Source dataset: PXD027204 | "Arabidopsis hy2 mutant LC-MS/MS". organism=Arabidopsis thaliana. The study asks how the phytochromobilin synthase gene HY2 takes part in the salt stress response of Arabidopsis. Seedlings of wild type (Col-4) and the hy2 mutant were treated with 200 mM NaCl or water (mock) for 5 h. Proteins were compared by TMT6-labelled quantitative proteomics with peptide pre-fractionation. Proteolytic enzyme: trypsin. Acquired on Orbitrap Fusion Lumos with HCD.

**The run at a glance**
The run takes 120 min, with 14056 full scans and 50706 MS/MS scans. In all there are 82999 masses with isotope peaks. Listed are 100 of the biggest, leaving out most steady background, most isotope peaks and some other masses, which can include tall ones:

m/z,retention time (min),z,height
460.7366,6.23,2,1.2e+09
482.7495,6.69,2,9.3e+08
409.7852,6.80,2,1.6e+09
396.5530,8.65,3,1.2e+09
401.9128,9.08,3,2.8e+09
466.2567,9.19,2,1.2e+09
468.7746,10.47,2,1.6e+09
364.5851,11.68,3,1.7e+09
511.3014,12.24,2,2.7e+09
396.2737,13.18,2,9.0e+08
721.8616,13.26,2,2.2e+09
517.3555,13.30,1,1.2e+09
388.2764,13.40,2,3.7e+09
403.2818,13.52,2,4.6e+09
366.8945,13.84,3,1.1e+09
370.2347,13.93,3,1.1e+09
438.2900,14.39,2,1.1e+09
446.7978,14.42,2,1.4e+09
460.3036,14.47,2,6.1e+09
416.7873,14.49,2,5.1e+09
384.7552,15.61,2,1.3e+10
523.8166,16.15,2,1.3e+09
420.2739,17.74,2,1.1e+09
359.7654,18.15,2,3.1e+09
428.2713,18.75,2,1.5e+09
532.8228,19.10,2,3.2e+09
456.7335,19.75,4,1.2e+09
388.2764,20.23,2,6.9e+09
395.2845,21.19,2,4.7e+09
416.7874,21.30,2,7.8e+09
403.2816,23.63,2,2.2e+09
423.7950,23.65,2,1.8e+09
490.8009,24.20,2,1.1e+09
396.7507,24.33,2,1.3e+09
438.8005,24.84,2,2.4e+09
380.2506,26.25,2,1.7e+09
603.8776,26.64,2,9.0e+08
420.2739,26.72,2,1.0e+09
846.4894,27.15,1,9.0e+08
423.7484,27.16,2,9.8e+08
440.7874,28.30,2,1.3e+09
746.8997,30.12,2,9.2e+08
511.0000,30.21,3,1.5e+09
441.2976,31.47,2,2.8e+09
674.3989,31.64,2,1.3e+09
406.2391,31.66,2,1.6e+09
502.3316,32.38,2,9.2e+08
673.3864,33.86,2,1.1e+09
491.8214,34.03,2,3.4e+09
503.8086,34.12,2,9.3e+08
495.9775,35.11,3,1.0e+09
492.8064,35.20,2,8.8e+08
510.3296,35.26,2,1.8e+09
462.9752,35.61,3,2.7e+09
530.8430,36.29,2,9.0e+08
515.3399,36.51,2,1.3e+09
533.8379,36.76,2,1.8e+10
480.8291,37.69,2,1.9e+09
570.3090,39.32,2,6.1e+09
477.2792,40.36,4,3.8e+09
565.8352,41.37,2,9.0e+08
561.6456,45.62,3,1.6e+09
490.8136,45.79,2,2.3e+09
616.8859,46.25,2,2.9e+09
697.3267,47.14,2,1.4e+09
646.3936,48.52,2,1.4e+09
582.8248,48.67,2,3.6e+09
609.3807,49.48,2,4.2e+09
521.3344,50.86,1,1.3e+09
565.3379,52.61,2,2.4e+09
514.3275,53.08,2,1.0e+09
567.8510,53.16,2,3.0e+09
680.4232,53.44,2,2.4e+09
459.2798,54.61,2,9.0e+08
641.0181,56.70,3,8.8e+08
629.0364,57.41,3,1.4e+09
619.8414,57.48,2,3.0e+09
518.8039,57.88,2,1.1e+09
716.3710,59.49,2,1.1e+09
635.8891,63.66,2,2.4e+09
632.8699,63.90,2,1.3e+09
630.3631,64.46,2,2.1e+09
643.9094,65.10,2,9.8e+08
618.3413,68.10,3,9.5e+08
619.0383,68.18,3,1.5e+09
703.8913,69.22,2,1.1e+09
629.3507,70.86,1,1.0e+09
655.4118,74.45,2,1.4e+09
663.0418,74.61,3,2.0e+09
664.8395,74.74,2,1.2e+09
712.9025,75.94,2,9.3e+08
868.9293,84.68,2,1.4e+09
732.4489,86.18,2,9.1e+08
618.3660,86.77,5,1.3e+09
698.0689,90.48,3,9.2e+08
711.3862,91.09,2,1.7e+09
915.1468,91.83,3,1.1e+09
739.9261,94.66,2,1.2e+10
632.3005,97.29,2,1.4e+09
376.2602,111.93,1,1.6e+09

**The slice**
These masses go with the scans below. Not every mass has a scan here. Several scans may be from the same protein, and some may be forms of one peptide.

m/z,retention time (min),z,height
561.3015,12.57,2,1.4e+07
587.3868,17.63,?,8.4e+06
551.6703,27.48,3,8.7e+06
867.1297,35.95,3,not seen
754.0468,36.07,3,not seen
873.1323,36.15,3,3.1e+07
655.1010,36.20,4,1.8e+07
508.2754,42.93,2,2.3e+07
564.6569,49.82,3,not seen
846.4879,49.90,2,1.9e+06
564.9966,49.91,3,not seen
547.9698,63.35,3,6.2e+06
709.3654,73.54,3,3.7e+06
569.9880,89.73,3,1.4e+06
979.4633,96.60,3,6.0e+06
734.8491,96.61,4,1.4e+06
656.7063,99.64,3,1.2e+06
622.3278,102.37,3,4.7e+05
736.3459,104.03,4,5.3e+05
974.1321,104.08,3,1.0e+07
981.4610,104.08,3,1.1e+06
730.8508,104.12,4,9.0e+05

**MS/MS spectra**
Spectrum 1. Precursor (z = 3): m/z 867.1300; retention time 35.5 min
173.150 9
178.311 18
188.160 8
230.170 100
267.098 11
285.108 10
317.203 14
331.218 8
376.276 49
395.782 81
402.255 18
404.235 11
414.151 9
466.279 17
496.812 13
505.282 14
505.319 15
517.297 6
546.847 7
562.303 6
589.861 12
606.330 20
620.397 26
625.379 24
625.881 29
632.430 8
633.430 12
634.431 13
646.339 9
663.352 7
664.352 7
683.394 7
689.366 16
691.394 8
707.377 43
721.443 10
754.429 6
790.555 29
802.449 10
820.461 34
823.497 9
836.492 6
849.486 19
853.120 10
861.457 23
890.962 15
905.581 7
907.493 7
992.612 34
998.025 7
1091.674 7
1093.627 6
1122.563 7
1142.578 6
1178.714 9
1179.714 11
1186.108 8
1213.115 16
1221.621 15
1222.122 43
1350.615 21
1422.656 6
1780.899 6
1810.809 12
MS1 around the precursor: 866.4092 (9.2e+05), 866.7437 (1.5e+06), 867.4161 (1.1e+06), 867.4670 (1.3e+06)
Proposed sequence: [TMT6plex]-SSTTTISD[Dehydrated]GSSDASVSDGK[TMT6plex]K[TMT6plex] (unlikely, 30%); else [TMT6plex]-SSTTTISDGSSD[Dehydrated]ASVSDGK[TMT6plex]K[TMT6plex] (unlikely, 30%); else [TMT6plex]-SSTTTISDGS[Dehydrated]SDASVSDGK[TMT6plex]K[TMT6plex] (unlikely, 15%); else [TMT6plex]-SSTTTISDGSS[Dehydrated]DASVSDGK[TMT6plex]K[TMT6plex] (unlikely, 15%)
Source protein: tRNA (guanine(37)-N1)-methyltransferase (AT9943_LOCUS13765, A0A7G2ERT9)
Annotated peaks (first sequence): y1 = 376.276 | y3 = 790.555 | y3²⁺ = 395.782 | y4 = 905.581 | y5 = 992.612 | y5²⁺ = 496.812 | y6 = 1091.674 | y7 = 1178.714 | y7²⁺ = 589.861 | y8²⁺ = 625.379 | b1 = 317.203 | b2 = 404.235 | b3 = 505.282 | b4 = 606.330 | b5 = 707.377 | b6 = 820.461 | b7 = 907.493 | b12 = 1350.615 | b5-H2O = 689.366 | b6-H2O = 802.449 | p-NH3³⁺ = 861.457 | whole tag = 230.170 | y8²⁺ isotope = 625.881 | y7 isotope = 1179.714

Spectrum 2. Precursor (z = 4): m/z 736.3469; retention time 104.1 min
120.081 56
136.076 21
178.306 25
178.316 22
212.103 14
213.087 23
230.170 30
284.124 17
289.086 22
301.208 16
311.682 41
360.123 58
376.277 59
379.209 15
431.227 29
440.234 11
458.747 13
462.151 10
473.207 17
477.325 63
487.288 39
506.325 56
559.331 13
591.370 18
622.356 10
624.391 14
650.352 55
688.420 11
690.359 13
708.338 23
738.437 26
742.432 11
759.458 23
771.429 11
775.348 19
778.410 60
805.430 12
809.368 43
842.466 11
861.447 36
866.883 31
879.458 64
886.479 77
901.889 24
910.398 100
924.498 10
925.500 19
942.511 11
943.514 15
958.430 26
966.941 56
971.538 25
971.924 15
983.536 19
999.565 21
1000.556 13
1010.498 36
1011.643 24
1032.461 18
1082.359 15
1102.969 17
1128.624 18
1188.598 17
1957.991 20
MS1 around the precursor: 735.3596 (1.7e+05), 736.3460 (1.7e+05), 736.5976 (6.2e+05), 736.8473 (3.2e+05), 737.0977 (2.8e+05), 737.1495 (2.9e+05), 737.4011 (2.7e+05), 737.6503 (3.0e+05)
Proposed sequence: [TMT6plex]-AWYQTMISDSDYTEFDNFTK[TMT6plex] with a sodium ion in place of a proton (+21.982 Da) (unlocalised) (probable, 90%)
Source protein: Large ribosomal subunit protein uL4y (RPL4D, P49691)
Annotated peaks: y1 = 376.277 | y2 = 477.325 | y3 = 624.391 | y4 = 738.437 | y11²⁺ = 809.368 | y12²⁺ = 866.883 | y13²⁺ = 910.398 | y14²⁺ = 966.941 | y15²⁺ = 1032.461 | b1 = 301.208 | b2 = 487.288 | b3 = 650.352 | b4 = 778.410 | b5 = 879.458 | b6 = 1010.498 | y13-NH3²⁺ = 901.889 | y14-NH3²⁺ = 958.430 | b5-H2O = 861.447 | a3 = 622.356 | F immonium = 120.081 | Y immonium = 136.076 | whole tag = 230.170

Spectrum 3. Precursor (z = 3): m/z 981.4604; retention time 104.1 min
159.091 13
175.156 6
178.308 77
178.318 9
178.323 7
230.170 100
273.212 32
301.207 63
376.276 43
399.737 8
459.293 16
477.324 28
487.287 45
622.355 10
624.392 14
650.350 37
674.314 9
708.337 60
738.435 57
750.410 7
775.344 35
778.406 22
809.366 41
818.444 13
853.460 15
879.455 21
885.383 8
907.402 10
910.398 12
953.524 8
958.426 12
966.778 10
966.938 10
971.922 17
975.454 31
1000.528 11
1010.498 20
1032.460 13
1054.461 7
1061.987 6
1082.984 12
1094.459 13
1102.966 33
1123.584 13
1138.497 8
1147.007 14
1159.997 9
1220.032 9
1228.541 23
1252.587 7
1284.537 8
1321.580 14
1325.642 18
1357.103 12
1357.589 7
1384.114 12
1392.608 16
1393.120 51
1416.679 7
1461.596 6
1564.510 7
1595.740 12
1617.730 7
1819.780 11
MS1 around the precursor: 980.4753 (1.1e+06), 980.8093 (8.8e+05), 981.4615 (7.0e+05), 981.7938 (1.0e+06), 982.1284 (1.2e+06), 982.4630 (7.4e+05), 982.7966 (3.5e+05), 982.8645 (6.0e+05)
The same neutral mass as scan 2, at another charge and at about the same time. A modification may sit on another residue here, which would move the fragments between the two sites. Shared peaks include scan 2's y1, y2, y3, y4, y11²⁺, y13²⁺, y14²⁺ and y15²⁺.
Proposed sequence: [TMT6plex]-AWYQTMISDSDYTEFDNFTK[TMT6plex] with a sodium ion in place of a proton (+21.982 Da); the site is not settled (probable, 90%)
Source protein: Large ribosomal subunit protein uL4y (RPL4D, P49691)
Annotated peaks: y1 = 376.276 | y2 = 477.324 | y3 = 624.392 | y4 = 738.435 | y5 = 853.460 | y6 = 1000.528 | y9²⁺ = 708.337 | y11 = 1617.730 | y11²⁺ = 809.366 | y13 = 1819.780 | y13²⁺ = 910.398 | y14²⁺ = 966.938 | y15²⁺ = 1032.460 | y16²⁺ = 1082.984 | y17²⁺ = 1147.007 | y18²⁺ = 1228.541 | y19²⁺ = 1321.580 | b1 = 301.207 | b2 = 487.287 | b3 = 650.350 | b4 = 778.406 | b5 = 879.455 | b6 = 1010.498 | b7 = 1123.584 | b9 = 1325.642 | y14-NH3²⁺ = 958.426 | y17-NH3²⁺ = 1138.497 | y18-NH3²⁺ = 1220.032 | a1 = 273.212 | a2 = 459.293 | a3 = 622.355 | a4 = 750.410 | p-H2O³⁺ = 975.454 | W immonium = 159.091 | whole tag = 230.170

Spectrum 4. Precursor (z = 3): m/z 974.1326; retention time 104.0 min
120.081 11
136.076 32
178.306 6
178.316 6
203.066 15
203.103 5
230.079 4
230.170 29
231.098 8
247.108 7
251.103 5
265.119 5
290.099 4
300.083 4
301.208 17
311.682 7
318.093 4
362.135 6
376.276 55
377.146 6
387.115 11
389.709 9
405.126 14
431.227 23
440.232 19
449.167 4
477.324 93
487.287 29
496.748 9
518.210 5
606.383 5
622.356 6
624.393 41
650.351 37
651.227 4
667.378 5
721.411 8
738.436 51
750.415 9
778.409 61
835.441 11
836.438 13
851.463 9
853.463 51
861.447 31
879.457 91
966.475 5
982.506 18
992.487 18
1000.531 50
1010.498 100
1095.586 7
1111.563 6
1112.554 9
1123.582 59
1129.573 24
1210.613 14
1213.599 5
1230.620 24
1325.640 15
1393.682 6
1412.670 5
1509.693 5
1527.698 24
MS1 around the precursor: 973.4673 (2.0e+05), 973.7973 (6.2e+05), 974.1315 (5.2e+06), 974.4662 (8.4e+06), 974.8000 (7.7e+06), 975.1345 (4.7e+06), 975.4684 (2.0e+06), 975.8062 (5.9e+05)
Compared with scan 2, the neutral mass is about 21.98 Da lighter. The peaks in common include that scan's b3, b4, b5, b6, y1, y2, y3 and y4.
Proposed sequence: [TMT6plex]-AWYQTMISDSDYTEFDNFTK[TMT6plex] (confident, 99%)
Source protein: Large ribosomal subunit protein uL4y (RPL4D, P49691)
Annotated peaks: y1 = 376.276 | y2 = 477.324 | y3 = 624.393 | y4 = 738.436 | y5 = 853.463 | y6 = 1000.531 | y7 = 1129.573 | y8 = 1230.620 | y9 = 1393.682 | b1 = 301.208 | b2 = 487.287 | b3 = 650.351 | b4 = 778.409 | b5 = 879.457 | b6 = 1010.498 | b7 = 1123.582 | b8 = 1210.613 | b9 = 1325.640 | b10 = 1412.670 | b11 = 1527.698 | y3-H2O = 606.383 | y4-NH3 = 721.411 | y5-NH3 = 836.438 | y7-H2O = 1111.563 | y7-NH3 = 1112.554 | y8-NH3 = 1213.599 | b5-H2O = 861.447 | b6-H2O = 992.487 | b11-H2O = 1509.693 | a3 = 622.356 | a4 = 750.415 | a5 = 851.463 | a6 = 982.506 | a7 = 1095.586 | internal-SD = 203.066 | internal-TE-CO = 203.103 | internal-DN = 230.079 | internal-TE = 231.098 | internal-YT-H2O = 247.108 | internal-YT = 265.119 | internal-SDS = 290.099 | internal-DSD-H2O = 300.083 | internal-DSD = 318.093 | internal-FDN = 377.146 | internal-SDSD = 405.126 | F immonium = 120.081 | Y immonium = 136.076 | whole tag = 230.170

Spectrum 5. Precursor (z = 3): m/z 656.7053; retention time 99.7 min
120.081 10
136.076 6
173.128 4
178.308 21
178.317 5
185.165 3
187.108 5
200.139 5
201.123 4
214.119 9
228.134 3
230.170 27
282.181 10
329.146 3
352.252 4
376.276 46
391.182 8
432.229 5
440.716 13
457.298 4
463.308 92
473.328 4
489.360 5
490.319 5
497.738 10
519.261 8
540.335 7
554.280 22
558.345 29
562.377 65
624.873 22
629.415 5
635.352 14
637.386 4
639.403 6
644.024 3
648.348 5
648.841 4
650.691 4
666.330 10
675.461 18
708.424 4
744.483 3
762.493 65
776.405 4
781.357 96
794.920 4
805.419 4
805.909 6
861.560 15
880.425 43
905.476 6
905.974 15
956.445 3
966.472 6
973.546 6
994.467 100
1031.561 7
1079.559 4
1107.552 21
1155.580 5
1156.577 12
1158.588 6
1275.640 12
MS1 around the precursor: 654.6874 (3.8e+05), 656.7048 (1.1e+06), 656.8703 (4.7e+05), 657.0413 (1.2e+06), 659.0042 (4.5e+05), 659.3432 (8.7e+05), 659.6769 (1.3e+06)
Proposed sequence: [TMT6plex]-SDSFDVNLVSLVSK[TMT6plex] (confident, 99%)
Source protein: AP3-complex subunit beta-A (AP3BA, Q9M2T1)
Annotated peaks: y1 = 376.276 | y2 = 463.308 | y3 = 562.377 | y4 = 675.461 | y5 = 762.493 | y6 = 861.560 | b2 = 432.229 | b3 = 519.261 | b4 = 666.330 | b5 = 781.357 | b6 = 880.425 | b7 = 994.467 | b8 = 1107.552 | y5-H2O = 744.483 | b10-H2O = 1275.640 | a7 = 966.472 | a8 = 1079.559 | internal-SL-CO = 173.128 | internal-VS = 187.108 | internal-NL-CO = 200.139 | internal-SL = 201.123 | internal-VN = 214.119 | internal-NL = 228.134 | internal-DVN = 329.146 | F immonium = 120.081 | whole tag = 230.170

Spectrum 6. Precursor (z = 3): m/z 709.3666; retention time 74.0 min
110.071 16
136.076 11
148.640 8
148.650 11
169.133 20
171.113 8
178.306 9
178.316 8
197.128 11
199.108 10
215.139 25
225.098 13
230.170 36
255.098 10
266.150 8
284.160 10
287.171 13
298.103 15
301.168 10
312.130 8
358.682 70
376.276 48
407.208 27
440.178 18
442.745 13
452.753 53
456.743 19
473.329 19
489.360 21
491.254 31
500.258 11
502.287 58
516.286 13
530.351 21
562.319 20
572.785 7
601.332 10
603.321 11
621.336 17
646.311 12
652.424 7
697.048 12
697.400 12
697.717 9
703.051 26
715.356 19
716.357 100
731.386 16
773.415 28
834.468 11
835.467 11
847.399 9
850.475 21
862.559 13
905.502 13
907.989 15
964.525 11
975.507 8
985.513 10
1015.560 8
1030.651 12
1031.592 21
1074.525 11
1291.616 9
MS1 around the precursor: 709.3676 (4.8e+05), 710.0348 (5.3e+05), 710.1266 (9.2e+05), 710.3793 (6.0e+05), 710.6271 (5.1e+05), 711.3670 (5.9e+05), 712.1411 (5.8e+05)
Proposed sequence: [TMT6plex]-FSHDPVSYEPVISHSPV (confident, 99%)
Source protein: Phosphoglycerate mutase family protein (At3g60450, A0A1I9LN21)
Annotated peaks: y2 = 215.139 | y8 = 835.467 | b3 = 601.332 | b3²⁺ = 301.168 | b4 = 716.357 | b4²⁺ = 358.682 | b5²⁺ = 407.208 | b6²⁺ = 456.743 | b7²⁺ = 500.258 | b9 = 1291.616 | b9²⁺ = 646.311 | y2-H2O = 197.128 | y3-H2O = 284.160 | y6-H2O = 621.336 | b7-H2O²⁺ = 491.254 | b8-H2O²⁺ = 572.785 | internal-SHS = 312.130 | H immonium = 110.071 | Y immonium = 136.076 | whole tag = 230.170

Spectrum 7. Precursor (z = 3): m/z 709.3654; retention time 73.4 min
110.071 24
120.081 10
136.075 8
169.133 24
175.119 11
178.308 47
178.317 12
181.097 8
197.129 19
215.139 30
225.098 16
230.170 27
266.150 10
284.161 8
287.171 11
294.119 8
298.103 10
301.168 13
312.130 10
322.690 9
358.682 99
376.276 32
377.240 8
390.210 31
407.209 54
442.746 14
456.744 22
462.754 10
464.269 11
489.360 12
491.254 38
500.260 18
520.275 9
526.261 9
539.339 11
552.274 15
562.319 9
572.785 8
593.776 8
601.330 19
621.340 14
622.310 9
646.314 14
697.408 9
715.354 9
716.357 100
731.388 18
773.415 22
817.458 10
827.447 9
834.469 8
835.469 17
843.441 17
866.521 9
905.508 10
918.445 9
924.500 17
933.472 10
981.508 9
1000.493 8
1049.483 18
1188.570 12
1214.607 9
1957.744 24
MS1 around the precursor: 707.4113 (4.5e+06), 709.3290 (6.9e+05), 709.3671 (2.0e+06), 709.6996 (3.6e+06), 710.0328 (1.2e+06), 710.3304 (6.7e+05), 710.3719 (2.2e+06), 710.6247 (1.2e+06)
The same precursor as scan 6. Shared peaks include scan 6's b4, b4²⁺, b5²⁺, b6²⁺, b7²⁺, b9²⁺, y2 and y8.
Proposed sequence: [TMT6plex]-FSHDPVSYEPVISHSPV (confident, 99%)
Source protein: Phosphoglycerate mutase family protein (At3g60450, A0A1I9LN21)
Annotated peaks: y2 = 215.139 | y5 = 526.261 | y8 = 835.469 | y11 = 1214.607 | b1 = 377.240 | b2 = 464.269 | b3 = 601.330 | b3²⁺ = 301.168 | b4 = 716.357 | b4²⁺ = 358.682 | b5²⁺ = 407.209 | b6²⁺ = 456.744 | b7²⁺ = 500.260 | b9²⁺ = 646.314 | y2-H2O = 197.129 | y3-H2O = 284.161 | y6-H2O = 621.340 | y8-H2O = 817.458 | b7-H2O = 981.508 | b7-H2O²⁺ = 491.254 | b8-H2O²⁺ = 572.785 | internal-SH = 225.098 | internal-SHS-H2O = 294.119 | internal-SHS = 312.130 | H immonium = 110.071 | F immonium = 120.081 | Y immonium = 136.075 | whole tag = 230.170

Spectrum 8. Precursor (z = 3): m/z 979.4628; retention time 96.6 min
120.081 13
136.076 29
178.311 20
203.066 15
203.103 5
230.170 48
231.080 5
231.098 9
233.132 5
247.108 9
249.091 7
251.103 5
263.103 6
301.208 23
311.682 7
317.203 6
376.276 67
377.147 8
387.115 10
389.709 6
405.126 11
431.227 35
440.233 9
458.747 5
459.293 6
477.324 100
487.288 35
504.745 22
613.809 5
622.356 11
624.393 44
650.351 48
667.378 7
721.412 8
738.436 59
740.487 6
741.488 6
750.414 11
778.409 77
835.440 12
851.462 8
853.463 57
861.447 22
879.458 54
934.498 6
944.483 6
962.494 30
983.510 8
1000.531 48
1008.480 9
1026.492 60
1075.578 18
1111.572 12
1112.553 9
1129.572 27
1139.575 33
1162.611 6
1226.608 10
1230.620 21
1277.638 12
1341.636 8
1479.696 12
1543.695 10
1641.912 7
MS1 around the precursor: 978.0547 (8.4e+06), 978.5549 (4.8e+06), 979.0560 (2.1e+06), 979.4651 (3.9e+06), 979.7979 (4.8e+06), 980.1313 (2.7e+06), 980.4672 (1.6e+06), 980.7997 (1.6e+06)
Relative to scan 4, the neutral mass is about 15.99 Da heavier. Shared peaks include scan 4's y1, y2, y3, y4, y5, y6, y7 and y8. Shifted by that mass: scan 4's b6 to 1026.492, b7 to 1139.575, b8 to 1226.608, b9 to 1341.636, b11 to 1543.695.
Proposed sequence: [TMT6plex]-AWYQTM[Oxidation]ISDSDYTEFDNFTK[TMT6plex] (confident, 99%)
Source protein: Large ribosomal subunit protein uL4y (RPL4D, P49691)
Annotated peaks: y1 = 376.276 | y2 = 477.324 | y3 = 624.393 | y4 = 738.436 | y5 = 853.463 | y6 = 1000.531 | y7 = 1129.572 | y8 = 1230.620 | b1 = 301.208 | b2 = 487.288 | b3 = 650.351 | b4 = 778.409 | b5 = 879.458 | b6 = 1026.492 | b7 = 1139.575 | b8 = 1226.608 | b9 = 1341.636 | b11 = 1543.695 | y4-NH3 = 721.412 | y6-NH3 = 983.510 | y7-H2O = 1111.572 | y7-NH3 = 1112.553 | b5-H2O = 861.447 | b6-CH4SO = 962.494 | b6-H2O = 1008.480 | b7-CH4SO = 1075.578 | b8-CH4SO = 1162.611 | b9-CH4SO = 1277.638 | b11-CH4SO = 1479.696 | a2 = 459.293 | a3 = 622.356 | a4 = 750.414 | a5 = 851.462 | internal-SD = 203.066 | internal-TE-CO = 203.103 | internal-TM[Oxidation]-H2O = 231.080 | internal-TE = 231.098 | internal-TM[Oxidation] = 249.091 | internal-FD = 263.103 | internal-QTM[Oxidation] = 377.147 | internal-SDSD = 405.126 | F immonium = 120.081 | Y immonium = 136.076 | whole tag = 230.170

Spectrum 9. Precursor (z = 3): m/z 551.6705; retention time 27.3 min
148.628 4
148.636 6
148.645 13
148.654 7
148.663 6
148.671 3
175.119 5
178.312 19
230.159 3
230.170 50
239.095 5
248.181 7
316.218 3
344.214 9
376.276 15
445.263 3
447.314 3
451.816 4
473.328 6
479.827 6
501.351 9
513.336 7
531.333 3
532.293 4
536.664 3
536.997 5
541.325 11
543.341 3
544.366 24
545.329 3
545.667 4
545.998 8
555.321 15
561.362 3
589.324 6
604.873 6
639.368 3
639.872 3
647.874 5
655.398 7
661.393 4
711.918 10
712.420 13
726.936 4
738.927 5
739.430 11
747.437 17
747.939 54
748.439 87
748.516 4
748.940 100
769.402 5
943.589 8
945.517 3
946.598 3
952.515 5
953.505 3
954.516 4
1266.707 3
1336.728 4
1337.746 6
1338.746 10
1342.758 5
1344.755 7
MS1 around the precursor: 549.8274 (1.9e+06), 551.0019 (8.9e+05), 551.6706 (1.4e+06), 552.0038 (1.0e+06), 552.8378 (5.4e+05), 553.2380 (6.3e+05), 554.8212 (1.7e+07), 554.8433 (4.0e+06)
Proposed sequence: [TMT6plex]-NTSYGK[TMT6plex]PAK[TMT6plex] (confident, 99%)
Source protein: tRNA (guanine(37)-N1)-methyltransferase (AT9943_LOCUS13765, A0A7G2ERT9)
Annotated peaks: y1 = 376.276 | y2 = 447.314 | y3 = 544.366 | y5²⁺ = 479.827 | y6²⁺ = 561.362 | y7²⁺ = 604.873 | y8²⁺ = 655.398 | b1 = 344.214 | b2 = 445.263 | b3 = 532.293 | b6²⁺ = 555.321 | b8²⁺ = 639.368 | a1 = 316.218 | p-H2O³⁺ = 545.667 | p-NH3³⁺ = 545.998 | whole tag = 230.170 | b8²⁺ isotope = 639.872

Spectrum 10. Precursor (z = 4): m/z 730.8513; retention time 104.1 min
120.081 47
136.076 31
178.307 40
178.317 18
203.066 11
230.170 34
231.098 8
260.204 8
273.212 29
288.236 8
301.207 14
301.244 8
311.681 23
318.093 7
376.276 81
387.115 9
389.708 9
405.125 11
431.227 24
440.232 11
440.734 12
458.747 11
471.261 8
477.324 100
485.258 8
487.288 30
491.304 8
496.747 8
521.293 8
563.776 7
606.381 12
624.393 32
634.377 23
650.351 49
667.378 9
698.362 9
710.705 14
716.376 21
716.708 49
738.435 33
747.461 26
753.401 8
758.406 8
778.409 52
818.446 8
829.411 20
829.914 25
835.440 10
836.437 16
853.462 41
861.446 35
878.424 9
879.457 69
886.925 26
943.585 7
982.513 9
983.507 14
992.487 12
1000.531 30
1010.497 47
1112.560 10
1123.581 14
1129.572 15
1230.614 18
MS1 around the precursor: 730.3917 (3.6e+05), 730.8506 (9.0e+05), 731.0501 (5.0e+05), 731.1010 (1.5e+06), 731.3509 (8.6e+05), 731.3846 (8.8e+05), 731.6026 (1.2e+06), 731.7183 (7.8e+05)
The same neutral mass as scan 4, at another charge and at about the same time. The peaks in common include that scan's y1, y2, y3, y4, y5, y6, y7 and y8.
Proposed sequence: [TMT6plex]-AWYQTMISDSDYTEFDNFTK[TMT6plex] (confident, 99%)
Source protein: Large ribosomal subunit protein uL4y (RPL4D, P49691)
Annotated peaks: y1 = 376.276 | y2 = 477.324 | y3 = 624.393 | y4 = 738.435 | y5 = 853.462 | y6 = 1000.531 | y7 = 1129.572 | y8 = 1230.614 | b1 = 301.207 | b2 = 487.288 | b3 = 650.351 | b4 = 778.409 | b5 = 879.457 | b6 = 1010.497 | b7 = 1123.581 | y3-H2O = 606.381 | y5-NH3 = 836.437 | y6-H2O = 982.513 | y6-NH3 = 983.507 | b5-H2O = 861.446 | b6-H2O = 992.487 | a1 = 273.212 | internal-SD = 203.066 | internal-TE = 231.098 | internal-DSD = 318.093 | internal-SDSD = 405.125 | F immonium = 120.081 | Y immonium = 136.076 | whole tag = 230.170

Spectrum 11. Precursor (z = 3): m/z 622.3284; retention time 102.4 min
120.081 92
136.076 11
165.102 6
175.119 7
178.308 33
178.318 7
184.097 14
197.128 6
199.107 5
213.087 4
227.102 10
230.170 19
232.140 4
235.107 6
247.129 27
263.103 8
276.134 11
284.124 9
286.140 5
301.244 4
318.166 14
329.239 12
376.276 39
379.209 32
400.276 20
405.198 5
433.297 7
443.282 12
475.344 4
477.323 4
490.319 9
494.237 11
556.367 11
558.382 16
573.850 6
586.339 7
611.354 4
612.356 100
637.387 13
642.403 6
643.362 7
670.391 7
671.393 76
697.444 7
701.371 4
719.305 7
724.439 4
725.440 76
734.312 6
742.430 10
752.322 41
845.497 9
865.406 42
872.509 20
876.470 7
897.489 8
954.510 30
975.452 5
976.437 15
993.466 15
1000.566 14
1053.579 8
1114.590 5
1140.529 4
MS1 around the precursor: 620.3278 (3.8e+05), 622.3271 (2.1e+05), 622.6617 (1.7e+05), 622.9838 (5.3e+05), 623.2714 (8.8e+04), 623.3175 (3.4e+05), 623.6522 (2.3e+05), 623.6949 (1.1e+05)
Proposed sequence: unknown

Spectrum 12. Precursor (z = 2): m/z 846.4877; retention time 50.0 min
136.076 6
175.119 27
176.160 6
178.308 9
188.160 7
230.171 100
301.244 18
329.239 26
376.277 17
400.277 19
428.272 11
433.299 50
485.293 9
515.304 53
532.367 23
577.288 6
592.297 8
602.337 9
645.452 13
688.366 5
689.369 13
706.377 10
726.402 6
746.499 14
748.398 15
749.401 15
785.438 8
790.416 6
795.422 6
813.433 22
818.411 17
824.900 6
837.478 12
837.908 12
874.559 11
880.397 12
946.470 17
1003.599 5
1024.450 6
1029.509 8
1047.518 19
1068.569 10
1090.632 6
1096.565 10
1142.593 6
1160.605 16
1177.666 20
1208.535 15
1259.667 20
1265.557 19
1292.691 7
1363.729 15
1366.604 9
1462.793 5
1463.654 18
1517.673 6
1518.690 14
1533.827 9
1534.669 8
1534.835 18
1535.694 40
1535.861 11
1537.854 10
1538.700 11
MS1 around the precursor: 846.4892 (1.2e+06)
Proposed sequence: [TMT6plex]-VADSSEQTLVGK[TMT6plex] (confident, 99%)
Source protein: AP3-complex subunit beta-A (AP3BA, Q9M2T1)
Annotated peaks: y1 = 376.277 | y2 = 433.299 | y3 = 532.367 | y4 = 645.452 | y5 = 746.499 | y6 = 874.559 | y7 = 1003.599 | y8 = 1090.632 | y9 = 1177.666 | y10 = 1292.691 | y11 = 1363.729 | b1 = 329.239 | b2 = 400.277 | b3 = 515.304 | b4 = 602.337 | b5 = 689.369 | b6 = 818.411 | b7 = 946.470 | b8 = 1047.518 | b9 = 1160.605 | b10 = 1259.667 | b8-H2O = 1029.509 | b9-H2O = 1142.593 | a1 = 301.244 | a6 = 790.416 | p-H2O²⁺ = 837.478 | whole tag = 230.171

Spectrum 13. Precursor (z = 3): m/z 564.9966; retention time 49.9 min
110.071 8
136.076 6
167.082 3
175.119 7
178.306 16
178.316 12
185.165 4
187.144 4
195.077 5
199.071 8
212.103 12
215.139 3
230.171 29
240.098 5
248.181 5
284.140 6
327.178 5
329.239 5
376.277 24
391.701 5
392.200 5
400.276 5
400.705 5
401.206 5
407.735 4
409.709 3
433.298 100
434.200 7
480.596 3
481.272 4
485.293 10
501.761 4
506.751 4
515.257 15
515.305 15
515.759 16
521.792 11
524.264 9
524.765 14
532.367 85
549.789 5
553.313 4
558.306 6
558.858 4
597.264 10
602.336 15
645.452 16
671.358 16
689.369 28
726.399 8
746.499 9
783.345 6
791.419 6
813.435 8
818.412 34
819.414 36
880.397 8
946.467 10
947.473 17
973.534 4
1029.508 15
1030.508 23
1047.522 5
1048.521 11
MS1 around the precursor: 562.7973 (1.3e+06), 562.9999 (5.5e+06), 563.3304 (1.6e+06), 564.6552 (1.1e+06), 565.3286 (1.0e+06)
Proposed sequence: [TMT6plex]-VADSSEQTLVGK[TMT6plex] as its M+1 isotope (probable, 90%)
Source protein: AP3-complex subunit beta-A (AP3BA, Q9M2T1)
Annotated peaks: y1 = 376.277 | y2 = 433.298 | y3 = 532.367 | y4 = 645.452 | y5 = 746.499 | b1 = 329.239 | b2 = 400.276 | b3 = 515.305 | b4 = 602.336 | b5 = 689.369 | b6 = 818.412 | b7 = 946.467 | b8 = 1047.522 | b5-H2O = 671.358 | b8-H2O = 1029.508 | internal-TL-CO = 187.144 | internal-TL = 215.139 | whole tag = 230.171 | b6 isotope = 819.414 | b7 isotope = 947.473 | b8-H2O isotope = 1030.508 | b8 isotope = 1048.521

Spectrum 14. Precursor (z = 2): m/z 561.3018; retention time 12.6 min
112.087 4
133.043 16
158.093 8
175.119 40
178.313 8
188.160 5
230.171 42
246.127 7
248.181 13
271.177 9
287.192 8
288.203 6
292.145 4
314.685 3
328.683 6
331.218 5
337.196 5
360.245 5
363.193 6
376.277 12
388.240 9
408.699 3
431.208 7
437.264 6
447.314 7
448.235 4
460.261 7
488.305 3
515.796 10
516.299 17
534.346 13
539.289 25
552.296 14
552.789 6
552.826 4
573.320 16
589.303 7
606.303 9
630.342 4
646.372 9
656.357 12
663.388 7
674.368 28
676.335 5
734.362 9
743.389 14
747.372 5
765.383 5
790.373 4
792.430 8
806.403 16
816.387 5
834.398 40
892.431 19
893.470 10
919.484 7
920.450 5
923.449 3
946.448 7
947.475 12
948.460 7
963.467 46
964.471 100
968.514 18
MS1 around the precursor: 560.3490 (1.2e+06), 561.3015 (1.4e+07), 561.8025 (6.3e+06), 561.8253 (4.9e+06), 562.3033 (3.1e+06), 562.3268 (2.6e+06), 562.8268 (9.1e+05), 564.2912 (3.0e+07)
Proposed sequence: [TMT6plex]-GTQGTC[Carbamidomethyl]IR (confident, 99%)
Source protein: DNA gyrase subunit B, chloroplastic (GYRBC, Q9SS38)
Annotated peaks: y1 = 175.119 | y2 = 288.203 | y3 = 448.235 | y5 = 606.303 | y6 = 734.362 | b1 = 287.192 | b2 = 388.240 | b3 = 516.299 | b4 = 573.320 | b5 = 674.368 | b6 = 834.398 | b7 = 947.475 | y1-NH3 = 158.093 | y2-NH3 = 271.177 | y3-NH3 = 431.208 | b5-H2O = 656.357 | b6-H2O = 816.387 | a2 = 360.245 | a3 = 488.305 | a5 = 646.372 | a6 = 806.403 | a7 = 919.484 | p-H2O²⁺ = 552.296 | p-NH3²⁺ = 552.789 | R-NH3 immonium = 112.087 | C(cam) immonium = 133.043 | whole tag = 230.171

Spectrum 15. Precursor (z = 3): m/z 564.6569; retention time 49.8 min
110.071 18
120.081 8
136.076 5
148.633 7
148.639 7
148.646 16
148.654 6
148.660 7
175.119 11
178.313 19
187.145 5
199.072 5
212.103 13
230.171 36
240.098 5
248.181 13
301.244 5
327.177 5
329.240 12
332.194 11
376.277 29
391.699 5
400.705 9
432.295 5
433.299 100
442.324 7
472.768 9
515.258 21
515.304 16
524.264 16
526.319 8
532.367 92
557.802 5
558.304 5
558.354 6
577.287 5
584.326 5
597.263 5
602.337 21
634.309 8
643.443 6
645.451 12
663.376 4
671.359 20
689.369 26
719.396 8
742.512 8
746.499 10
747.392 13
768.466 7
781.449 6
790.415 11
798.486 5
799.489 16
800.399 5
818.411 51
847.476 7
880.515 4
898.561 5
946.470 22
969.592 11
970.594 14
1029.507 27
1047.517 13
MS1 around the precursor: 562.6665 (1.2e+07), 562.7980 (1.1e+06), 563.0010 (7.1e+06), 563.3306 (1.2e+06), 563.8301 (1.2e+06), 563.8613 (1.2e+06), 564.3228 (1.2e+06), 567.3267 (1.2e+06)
Same neutral mass as scan 12, at another charge and at about the same time. Shared peaks include scan 12's b6, b7, b8, y1, y2, y3, y4 and y5.
Proposed sequence: [TMT6plex]-VADSSEQTLVGK[TMT6plex] (confident, 99%)
Source protein: AP3-complex subunit beta-A (AP3BA, Q9M2T1)
Annotated peaks: y1 = 376.277 | y2 = 433.299 | y3 = 532.367 | y4 = 645.451 | y5 = 746.499 | b1 = 329.240 | b3 = 515.304 | b4 = 602.337 | b5 = 689.369 | b6 = 818.411 | b7 = 946.470 | b8 = 1047.517 | b4-H2O = 584.326 | b5-H2O = 671.359 | b6-H2O = 800.399 | b8-H2O = 1029.507 | a1 = 301.244 | a6 = 790.415 | whole tag = 230.171

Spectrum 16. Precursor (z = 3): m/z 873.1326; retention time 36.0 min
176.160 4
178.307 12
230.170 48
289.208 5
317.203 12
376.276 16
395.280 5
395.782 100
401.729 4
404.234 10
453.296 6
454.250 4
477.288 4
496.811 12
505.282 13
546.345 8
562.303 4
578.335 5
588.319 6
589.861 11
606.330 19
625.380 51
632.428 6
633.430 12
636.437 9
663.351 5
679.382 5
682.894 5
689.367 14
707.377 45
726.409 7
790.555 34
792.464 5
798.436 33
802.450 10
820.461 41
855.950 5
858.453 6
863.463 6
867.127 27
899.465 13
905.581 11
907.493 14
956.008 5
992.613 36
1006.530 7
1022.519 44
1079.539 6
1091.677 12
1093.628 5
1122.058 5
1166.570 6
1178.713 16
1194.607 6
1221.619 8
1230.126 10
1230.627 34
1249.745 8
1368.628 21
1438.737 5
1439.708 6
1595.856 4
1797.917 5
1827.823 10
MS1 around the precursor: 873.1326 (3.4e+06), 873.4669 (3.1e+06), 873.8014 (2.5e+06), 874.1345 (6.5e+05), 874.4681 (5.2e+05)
Proposed sequence: [TMT6plex]-SSTTTISDGSSDASVSDGK[TMT6plex]K[TMT6plex] (confident, 99%)
Source protein: tRNA (guanine(37)-N1)-methyltransferase (AT9943_LOCUS13765, A0A7G2ERT9)
Annotated peaks: y1 = 376.276 | y3 = 790.555 | y3²⁺ = 395.782 | y4 = 905.581 | y4²⁺ = 453.296 | y5 = 992.613 | y5²⁺ = 496.811 | y6 = 1091.677 | y6²⁺ = 546.345 | y7 = 1178.713 | y7²⁺ = 589.861 | y8 = 1249.745 | y8²⁺ = 625.380 | y9²⁺ = 682.894 | y10²⁺ = 726.409 | y12 = 1595.856 | y12²⁺ = 798.436 | y13²⁺ = 855.950 | y14 = 1797.917 | y14²⁺ = 899.465 | y15²⁺ = 956.008 | y16²⁺ = 1006.530 | b1 = 317.203 | b2 = 404.234 | b3 = 505.282 | b4 = 606.330 | b5 = 707.377 | b6 = 820.461 | b7 = 907.493 | b8 = 1022.519 | b9 = 1079.539 | b10 = 1166.570 | b12 = 1368.628 | b17 = 1827.823 | b4-H2O = 588.319 | b5-H2O = 689.367 | b6-H2O = 802.450 | a1 = 289.208 | a3 = 477.288 | a4 = 578.335 | a5 = 679.382 | a6 = 792.464 | p-H2O³⁺ = 867.127 | whole tag = 230.170

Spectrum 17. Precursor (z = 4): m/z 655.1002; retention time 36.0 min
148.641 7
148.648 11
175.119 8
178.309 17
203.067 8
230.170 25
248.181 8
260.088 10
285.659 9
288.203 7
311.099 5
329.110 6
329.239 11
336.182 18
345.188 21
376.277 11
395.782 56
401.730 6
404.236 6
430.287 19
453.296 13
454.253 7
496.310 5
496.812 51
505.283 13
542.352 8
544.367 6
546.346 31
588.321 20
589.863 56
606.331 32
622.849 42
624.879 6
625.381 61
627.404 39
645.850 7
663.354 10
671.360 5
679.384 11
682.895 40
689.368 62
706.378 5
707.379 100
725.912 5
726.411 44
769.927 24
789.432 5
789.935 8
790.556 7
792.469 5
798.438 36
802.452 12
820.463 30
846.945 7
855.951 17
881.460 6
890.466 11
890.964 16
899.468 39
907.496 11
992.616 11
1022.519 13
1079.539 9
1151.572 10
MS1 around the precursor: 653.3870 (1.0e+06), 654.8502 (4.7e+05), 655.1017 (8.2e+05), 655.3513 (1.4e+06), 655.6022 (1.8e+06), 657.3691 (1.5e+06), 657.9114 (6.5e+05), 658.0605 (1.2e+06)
Same neutral mass as scan 16, at another charge and at about the same time. The peaks in common include that scan's y6²⁺, y7²⁺, y8²⁺, y9²⁺, y10²⁺, y12²⁺, y13²⁺ and y14²⁺.
Proposed sequence: [TMT6plex]-SSTTTISDGSSDASVSDGK[TMT6plex]K[TMT6plex] (confident, 99%)
Source protein: tRNA (guanine(37)-N1)-methyltransferase (AT9943_LOCUS13765, A0A7G2ERT9)
Annotated peaks: y1 = 376.277 | y3 = 790.556 | y3²⁺ = 395.782 | y4²⁺ = 453.296 | y5 = 992.616 | y5²⁺ = 496.812 | y6²⁺ = 546.346 | y7²⁺ = 589.863 | y8²⁺ = 625.381 | y9²⁺ = 682.895 | y10²⁺ = 726.411 | y11²⁺ = 769.927 | y12²⁺ = 798.438 | y13²⁺ = 855.951 | y14²⁺ = 899.468 | y16³⁺ = 671.360 | b2 = 404.236 | b3 = 505.283 | b4 = 606.331 | b5 = 707.379 | b6 = 820.463 | b7 = 907.496 | b8 = 1022.519 | b9 = 1079.539 | y12-H2O²⁺ = 789.432 | y13-H2O²⁺ = 846.945 | y14-H2O²⁺ = 890.466 | b4-H2O = 588.321 | b5-H2O = 689.368 | b6-H2O = 802.452 | a5 = 679.384 | a6 = 792.469 | internal-SD = 203.067 | internal-SDG = 260.088 | whole tag = 230.170 | y12-H2O²⁺ isotope = 789.935 | y14-H2O²⁺ isotope = 890.964

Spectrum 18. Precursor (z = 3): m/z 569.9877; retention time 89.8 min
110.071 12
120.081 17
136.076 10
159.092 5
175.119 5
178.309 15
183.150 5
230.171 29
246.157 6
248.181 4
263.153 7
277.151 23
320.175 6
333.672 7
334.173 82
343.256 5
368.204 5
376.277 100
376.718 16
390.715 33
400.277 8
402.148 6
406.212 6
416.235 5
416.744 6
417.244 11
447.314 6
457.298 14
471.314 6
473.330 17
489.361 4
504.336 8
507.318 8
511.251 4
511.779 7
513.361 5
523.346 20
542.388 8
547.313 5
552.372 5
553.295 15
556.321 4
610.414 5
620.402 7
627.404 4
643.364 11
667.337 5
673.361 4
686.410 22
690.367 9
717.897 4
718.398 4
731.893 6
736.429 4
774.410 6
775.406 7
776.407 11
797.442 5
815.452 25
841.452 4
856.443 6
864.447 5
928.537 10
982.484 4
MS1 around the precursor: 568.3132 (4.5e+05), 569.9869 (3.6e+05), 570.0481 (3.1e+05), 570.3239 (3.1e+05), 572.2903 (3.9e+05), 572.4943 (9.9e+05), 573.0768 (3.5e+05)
Proposed sequence: [TMT6plex]-DAHNLLEYFK[TMT6plex] (confident, 99%)
Source protein: Protein FAR1-RELATED SEQUENCE 3 (FRS3, Q9ZVC9)
Annotated peaks: y1 = 376.277 | y2 = 523.346 | y3 = 686.410 | y4 = 815.452 | y5 = 928.537 | b2 = 416.235 | b3 = 553.295 | b3²⁺ = 277.151 | b4 = 667.337 | b4²⁺ = 334.173 | b5²⁺ = 390.715 | b7²⁺ = 511.779 | y4-H2O = 797.442 | H immonium = 110.071 | F immonium = 120.081 | Y immonium = 136.076 | whole tag = 230.171

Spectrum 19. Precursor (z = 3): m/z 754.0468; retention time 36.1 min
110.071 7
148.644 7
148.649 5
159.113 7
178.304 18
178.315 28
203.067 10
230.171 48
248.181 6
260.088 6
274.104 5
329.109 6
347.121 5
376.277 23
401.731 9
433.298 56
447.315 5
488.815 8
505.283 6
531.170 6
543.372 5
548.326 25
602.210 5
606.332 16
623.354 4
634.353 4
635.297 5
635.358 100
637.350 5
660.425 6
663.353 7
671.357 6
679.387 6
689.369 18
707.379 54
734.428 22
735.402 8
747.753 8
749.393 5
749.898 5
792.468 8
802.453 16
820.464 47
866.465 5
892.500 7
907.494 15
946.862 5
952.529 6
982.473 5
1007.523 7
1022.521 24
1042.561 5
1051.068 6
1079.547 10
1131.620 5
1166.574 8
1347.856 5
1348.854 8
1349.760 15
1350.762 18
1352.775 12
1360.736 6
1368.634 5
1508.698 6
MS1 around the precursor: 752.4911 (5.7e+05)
Relative to scan 17, the neutral mass is about 357.25 Da lighter. Shared peaks include that scan's b3, b4, b5, b6, b7, b8, b9 and y1. Shifted by that mass: scan 17's y3 to 433.298 (y2 here), y5 to 635.358 (y4 here).
Proposed sequence: [TMT6plex]-SSTTTISDGSSDASVSDGK[TMT6plex] (confident, 99%)
Source protein: tRNA (guanine(37)-N1)-methyltransferase (AT9943_LOCUS13765, A0A7G2ERT9)
Annotated peaks: y1 = 376.277 | y2 = 433.298 | y3 = 548.326 | y4 = 635.358 | y5 = 734.428 | y7 = 892.500 | y8 = 1007.523 | b3 = 505.283 | b4 = 606.332 | b5 = 707.379 | b6 = 820.464 | b7 = 907.494 | b8 = 1022.521 | b9 = 1079.547 | b10 = 1166.574 | b12 = 1368.634 | b5-H2O = 689.369 | b6-H2O = 802.453 | b14-H2O = 1508.698 | a5 = 679.387 | a6 = 792.468 | internal-SD = 203.067 | internal-SDG = 260.088 | internal-SDA = 274.104 | internal-SDGS = 347.121 | whole tag = 230.171

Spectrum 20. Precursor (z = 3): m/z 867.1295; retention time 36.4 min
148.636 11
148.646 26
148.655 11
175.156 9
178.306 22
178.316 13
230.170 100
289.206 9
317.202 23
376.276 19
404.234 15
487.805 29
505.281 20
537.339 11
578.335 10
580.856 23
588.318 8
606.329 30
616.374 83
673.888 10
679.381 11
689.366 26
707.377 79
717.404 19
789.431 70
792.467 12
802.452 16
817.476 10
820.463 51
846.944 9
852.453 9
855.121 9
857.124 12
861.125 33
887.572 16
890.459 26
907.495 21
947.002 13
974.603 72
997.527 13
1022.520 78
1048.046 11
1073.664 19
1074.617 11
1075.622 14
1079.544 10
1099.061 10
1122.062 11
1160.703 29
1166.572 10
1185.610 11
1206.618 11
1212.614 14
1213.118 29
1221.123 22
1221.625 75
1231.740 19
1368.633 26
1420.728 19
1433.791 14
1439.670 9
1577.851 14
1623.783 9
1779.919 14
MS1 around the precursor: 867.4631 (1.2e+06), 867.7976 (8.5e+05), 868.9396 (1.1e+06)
Relative to scan 17, this peptide measures about 18.01 Da lighter. Shared peaks include scan 17's b3, b4, b5, b6, b7, b8, b9 and y1. Shifted by that mass, divided by the ion's charge: scan 17's y5 to 974.603, y5²⁺ to 487.805, y6²⁺ to 537.339, y7²⁺ to 580.856, y8²⁺ to 616.374.
Proposed sequence: [TMT6plex]-SSTTTISDGSSDASVSD[Dehydrated]GK[TMT6plex]K[TMT6plex] (probable, 85%)
Source protein: tRNA (guanine(37)-N1)-methyltransferase (AT9943_LOCUS13765, A0A7G2ERT9)
Annotated peaks: y1 = 376.276 | y4 = 887.572 | y5 = 974.603 | y5²⁺ = 487.805 | y6 = 1073.664 | y6²⁺ = 537.339 | y7 = 1160.703 | y7²⁺ = 580.856 | y8 = 1231.740 | y8²⁺ = 616.374 | y9²⁺ = 673.888 | y10 = 1433.791 | y10²⁺ = 717.404 | y12 = 1577.851 | y12²⁺ = 789.431 | y13²⁺ = 846.944 | y14 = 1779.919 | y14²⁺ = 890.459 | y15²⁺ = 947.002 | y16²⁺ = 997.527 | y17²⁺ = 1048.046 | b1 = 317.202 | b2 = 404.234 | b3 = 505.281 | b4 = 606.329 | b5 = 707.377 | b6 = 820.463 | b7 = 907.495 | b8 = 1022.520 | b9 = 1079.544 | b10 = 1166.572 | b12 = 1368.633 | b13 = 1439.670 | b4-H2O = 588.318 | b5-H2O = 689.366 | b6-H2O = 802.452 | a1 = 289.206 | a4 = 578.335 | a5 = 679.381 | a6 = 792.467 | p-H2O³⁺ = 861.125 | whole tag = 230.170

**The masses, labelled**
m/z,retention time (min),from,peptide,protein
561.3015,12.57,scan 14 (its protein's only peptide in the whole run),[TMT6plex]-GTQGTC[Carbamidomethyl]IR,GYRBC (rests on one peptide)
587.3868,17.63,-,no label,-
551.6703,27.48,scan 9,[TMT6plex]-NTSYGK[TMT6plex]PAK[TMT6plex],tRNA (guanine(37)-N1)-methyltransferase (A0A7G2ERT9)
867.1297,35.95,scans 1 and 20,[TMT6plex]-SSTTTISDGSSDASVSD[Dehydrated]GK[TMT6plex]K[TMT6plex],tRNA (guanine(37)-N1)-methyltransferase (A0A7G2ERT9)
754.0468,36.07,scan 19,[TMT6plex]-SSTTTISDGSSDASVSDGK[TMT6plex],tRNA (guanine(37)-N1)-methyltransferase (A0A7G2ERT9)
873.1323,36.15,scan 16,[TMT6plex]-SSTTTISDGSSDASVSDGK[TMT6plex]K[TMT6plex],tRNA (guanine(37)-N1)-methyltransferase (A0A7G2ERT9)
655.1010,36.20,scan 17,[TMT6plex]-SSTTTISDGSSDASVSDGK[TMT6plex]K[TMT6plex],tRNA (guanine(37)-N1)-methyltransferase (A0A7G2ERT9)
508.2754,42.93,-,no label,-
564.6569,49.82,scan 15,[TMT6plex]-VADSSEQTLVGK[TMT6plex],AP3BA
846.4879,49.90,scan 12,[TMT6plex]-VADSSEQTLVGK[TMT6plex],AP3BA
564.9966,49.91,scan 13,[TMT6plex]-VADSSEQTLVGK[TMT6plex] as its M+1 isotope,AP3BA
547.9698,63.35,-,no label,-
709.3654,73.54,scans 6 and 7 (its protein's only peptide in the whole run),[TMT6plex]-FSHDPVSYEPVISHSPV,Phosphoglycerate mutase family protein (A0A1I9LN21) (rests on one peptide)
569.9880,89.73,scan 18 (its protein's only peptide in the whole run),[TMT6plex]-DAHNLLEYFK[TMT6plex],FRS3 (rests on one peptide)
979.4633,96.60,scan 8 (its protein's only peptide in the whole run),[TMT6plex]-AWYQTM[Oxidation]ISDSDYTEFDNFTK[TMT6plex],RPL4D (rests on one peptide)
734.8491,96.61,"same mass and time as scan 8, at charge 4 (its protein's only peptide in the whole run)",[TMT6plex]-AWYQTM[Oxidation]ISDSDYTEFDNFTK[TMT6plex],RPL4D (rests on one peptide)
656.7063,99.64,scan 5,[TMT6plex]-SDSFDVNLVSLVSK[TMT6plex],AP3BA
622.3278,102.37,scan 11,no label,-
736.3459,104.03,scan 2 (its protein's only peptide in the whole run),"[TMT6plex]-AWYQTMISDSDYTEFDNFTK[TMT6plex] plus a sodium ion in place of a proton (+21.982 Da), site not determined",RPL4D (rests on one peptide)
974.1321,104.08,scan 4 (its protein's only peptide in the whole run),[TMT6plex]-AWYQTMISDSDYTEFDNFTK[TMT6plex],RPL4D (rests on one peptide)
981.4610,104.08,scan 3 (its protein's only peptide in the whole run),"[TMT6plex]-AWYQTMISDSDYTEFDNFTK[TMT6plex] plus a sodium ion in place of a proton (+21.982 Da), site not determined",RPL4D (rests on one peptide)
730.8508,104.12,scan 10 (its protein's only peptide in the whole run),[TMT6plex]-AWYQTMISDSDYTEFDNFTK[TMT6plex],RPL4D (rests on one peptide)

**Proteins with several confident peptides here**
- Scans 1, 9, 16, 17, 19 and 20: 3 peptides of tRNA (guanine(37)-N1)-methyltransferase (AT9943_LOCUS13765, A0A7G2ERT9). These scans cover residues 551-570 and 662-670 of its 770 residues.
- Scans 5, 12, 13 and 15: 2 peptides of AP3-complex subunit beta-A (AP3BA, Q9M2T1). These scans cover residues 158-171 and 769-780 of its 987 residues.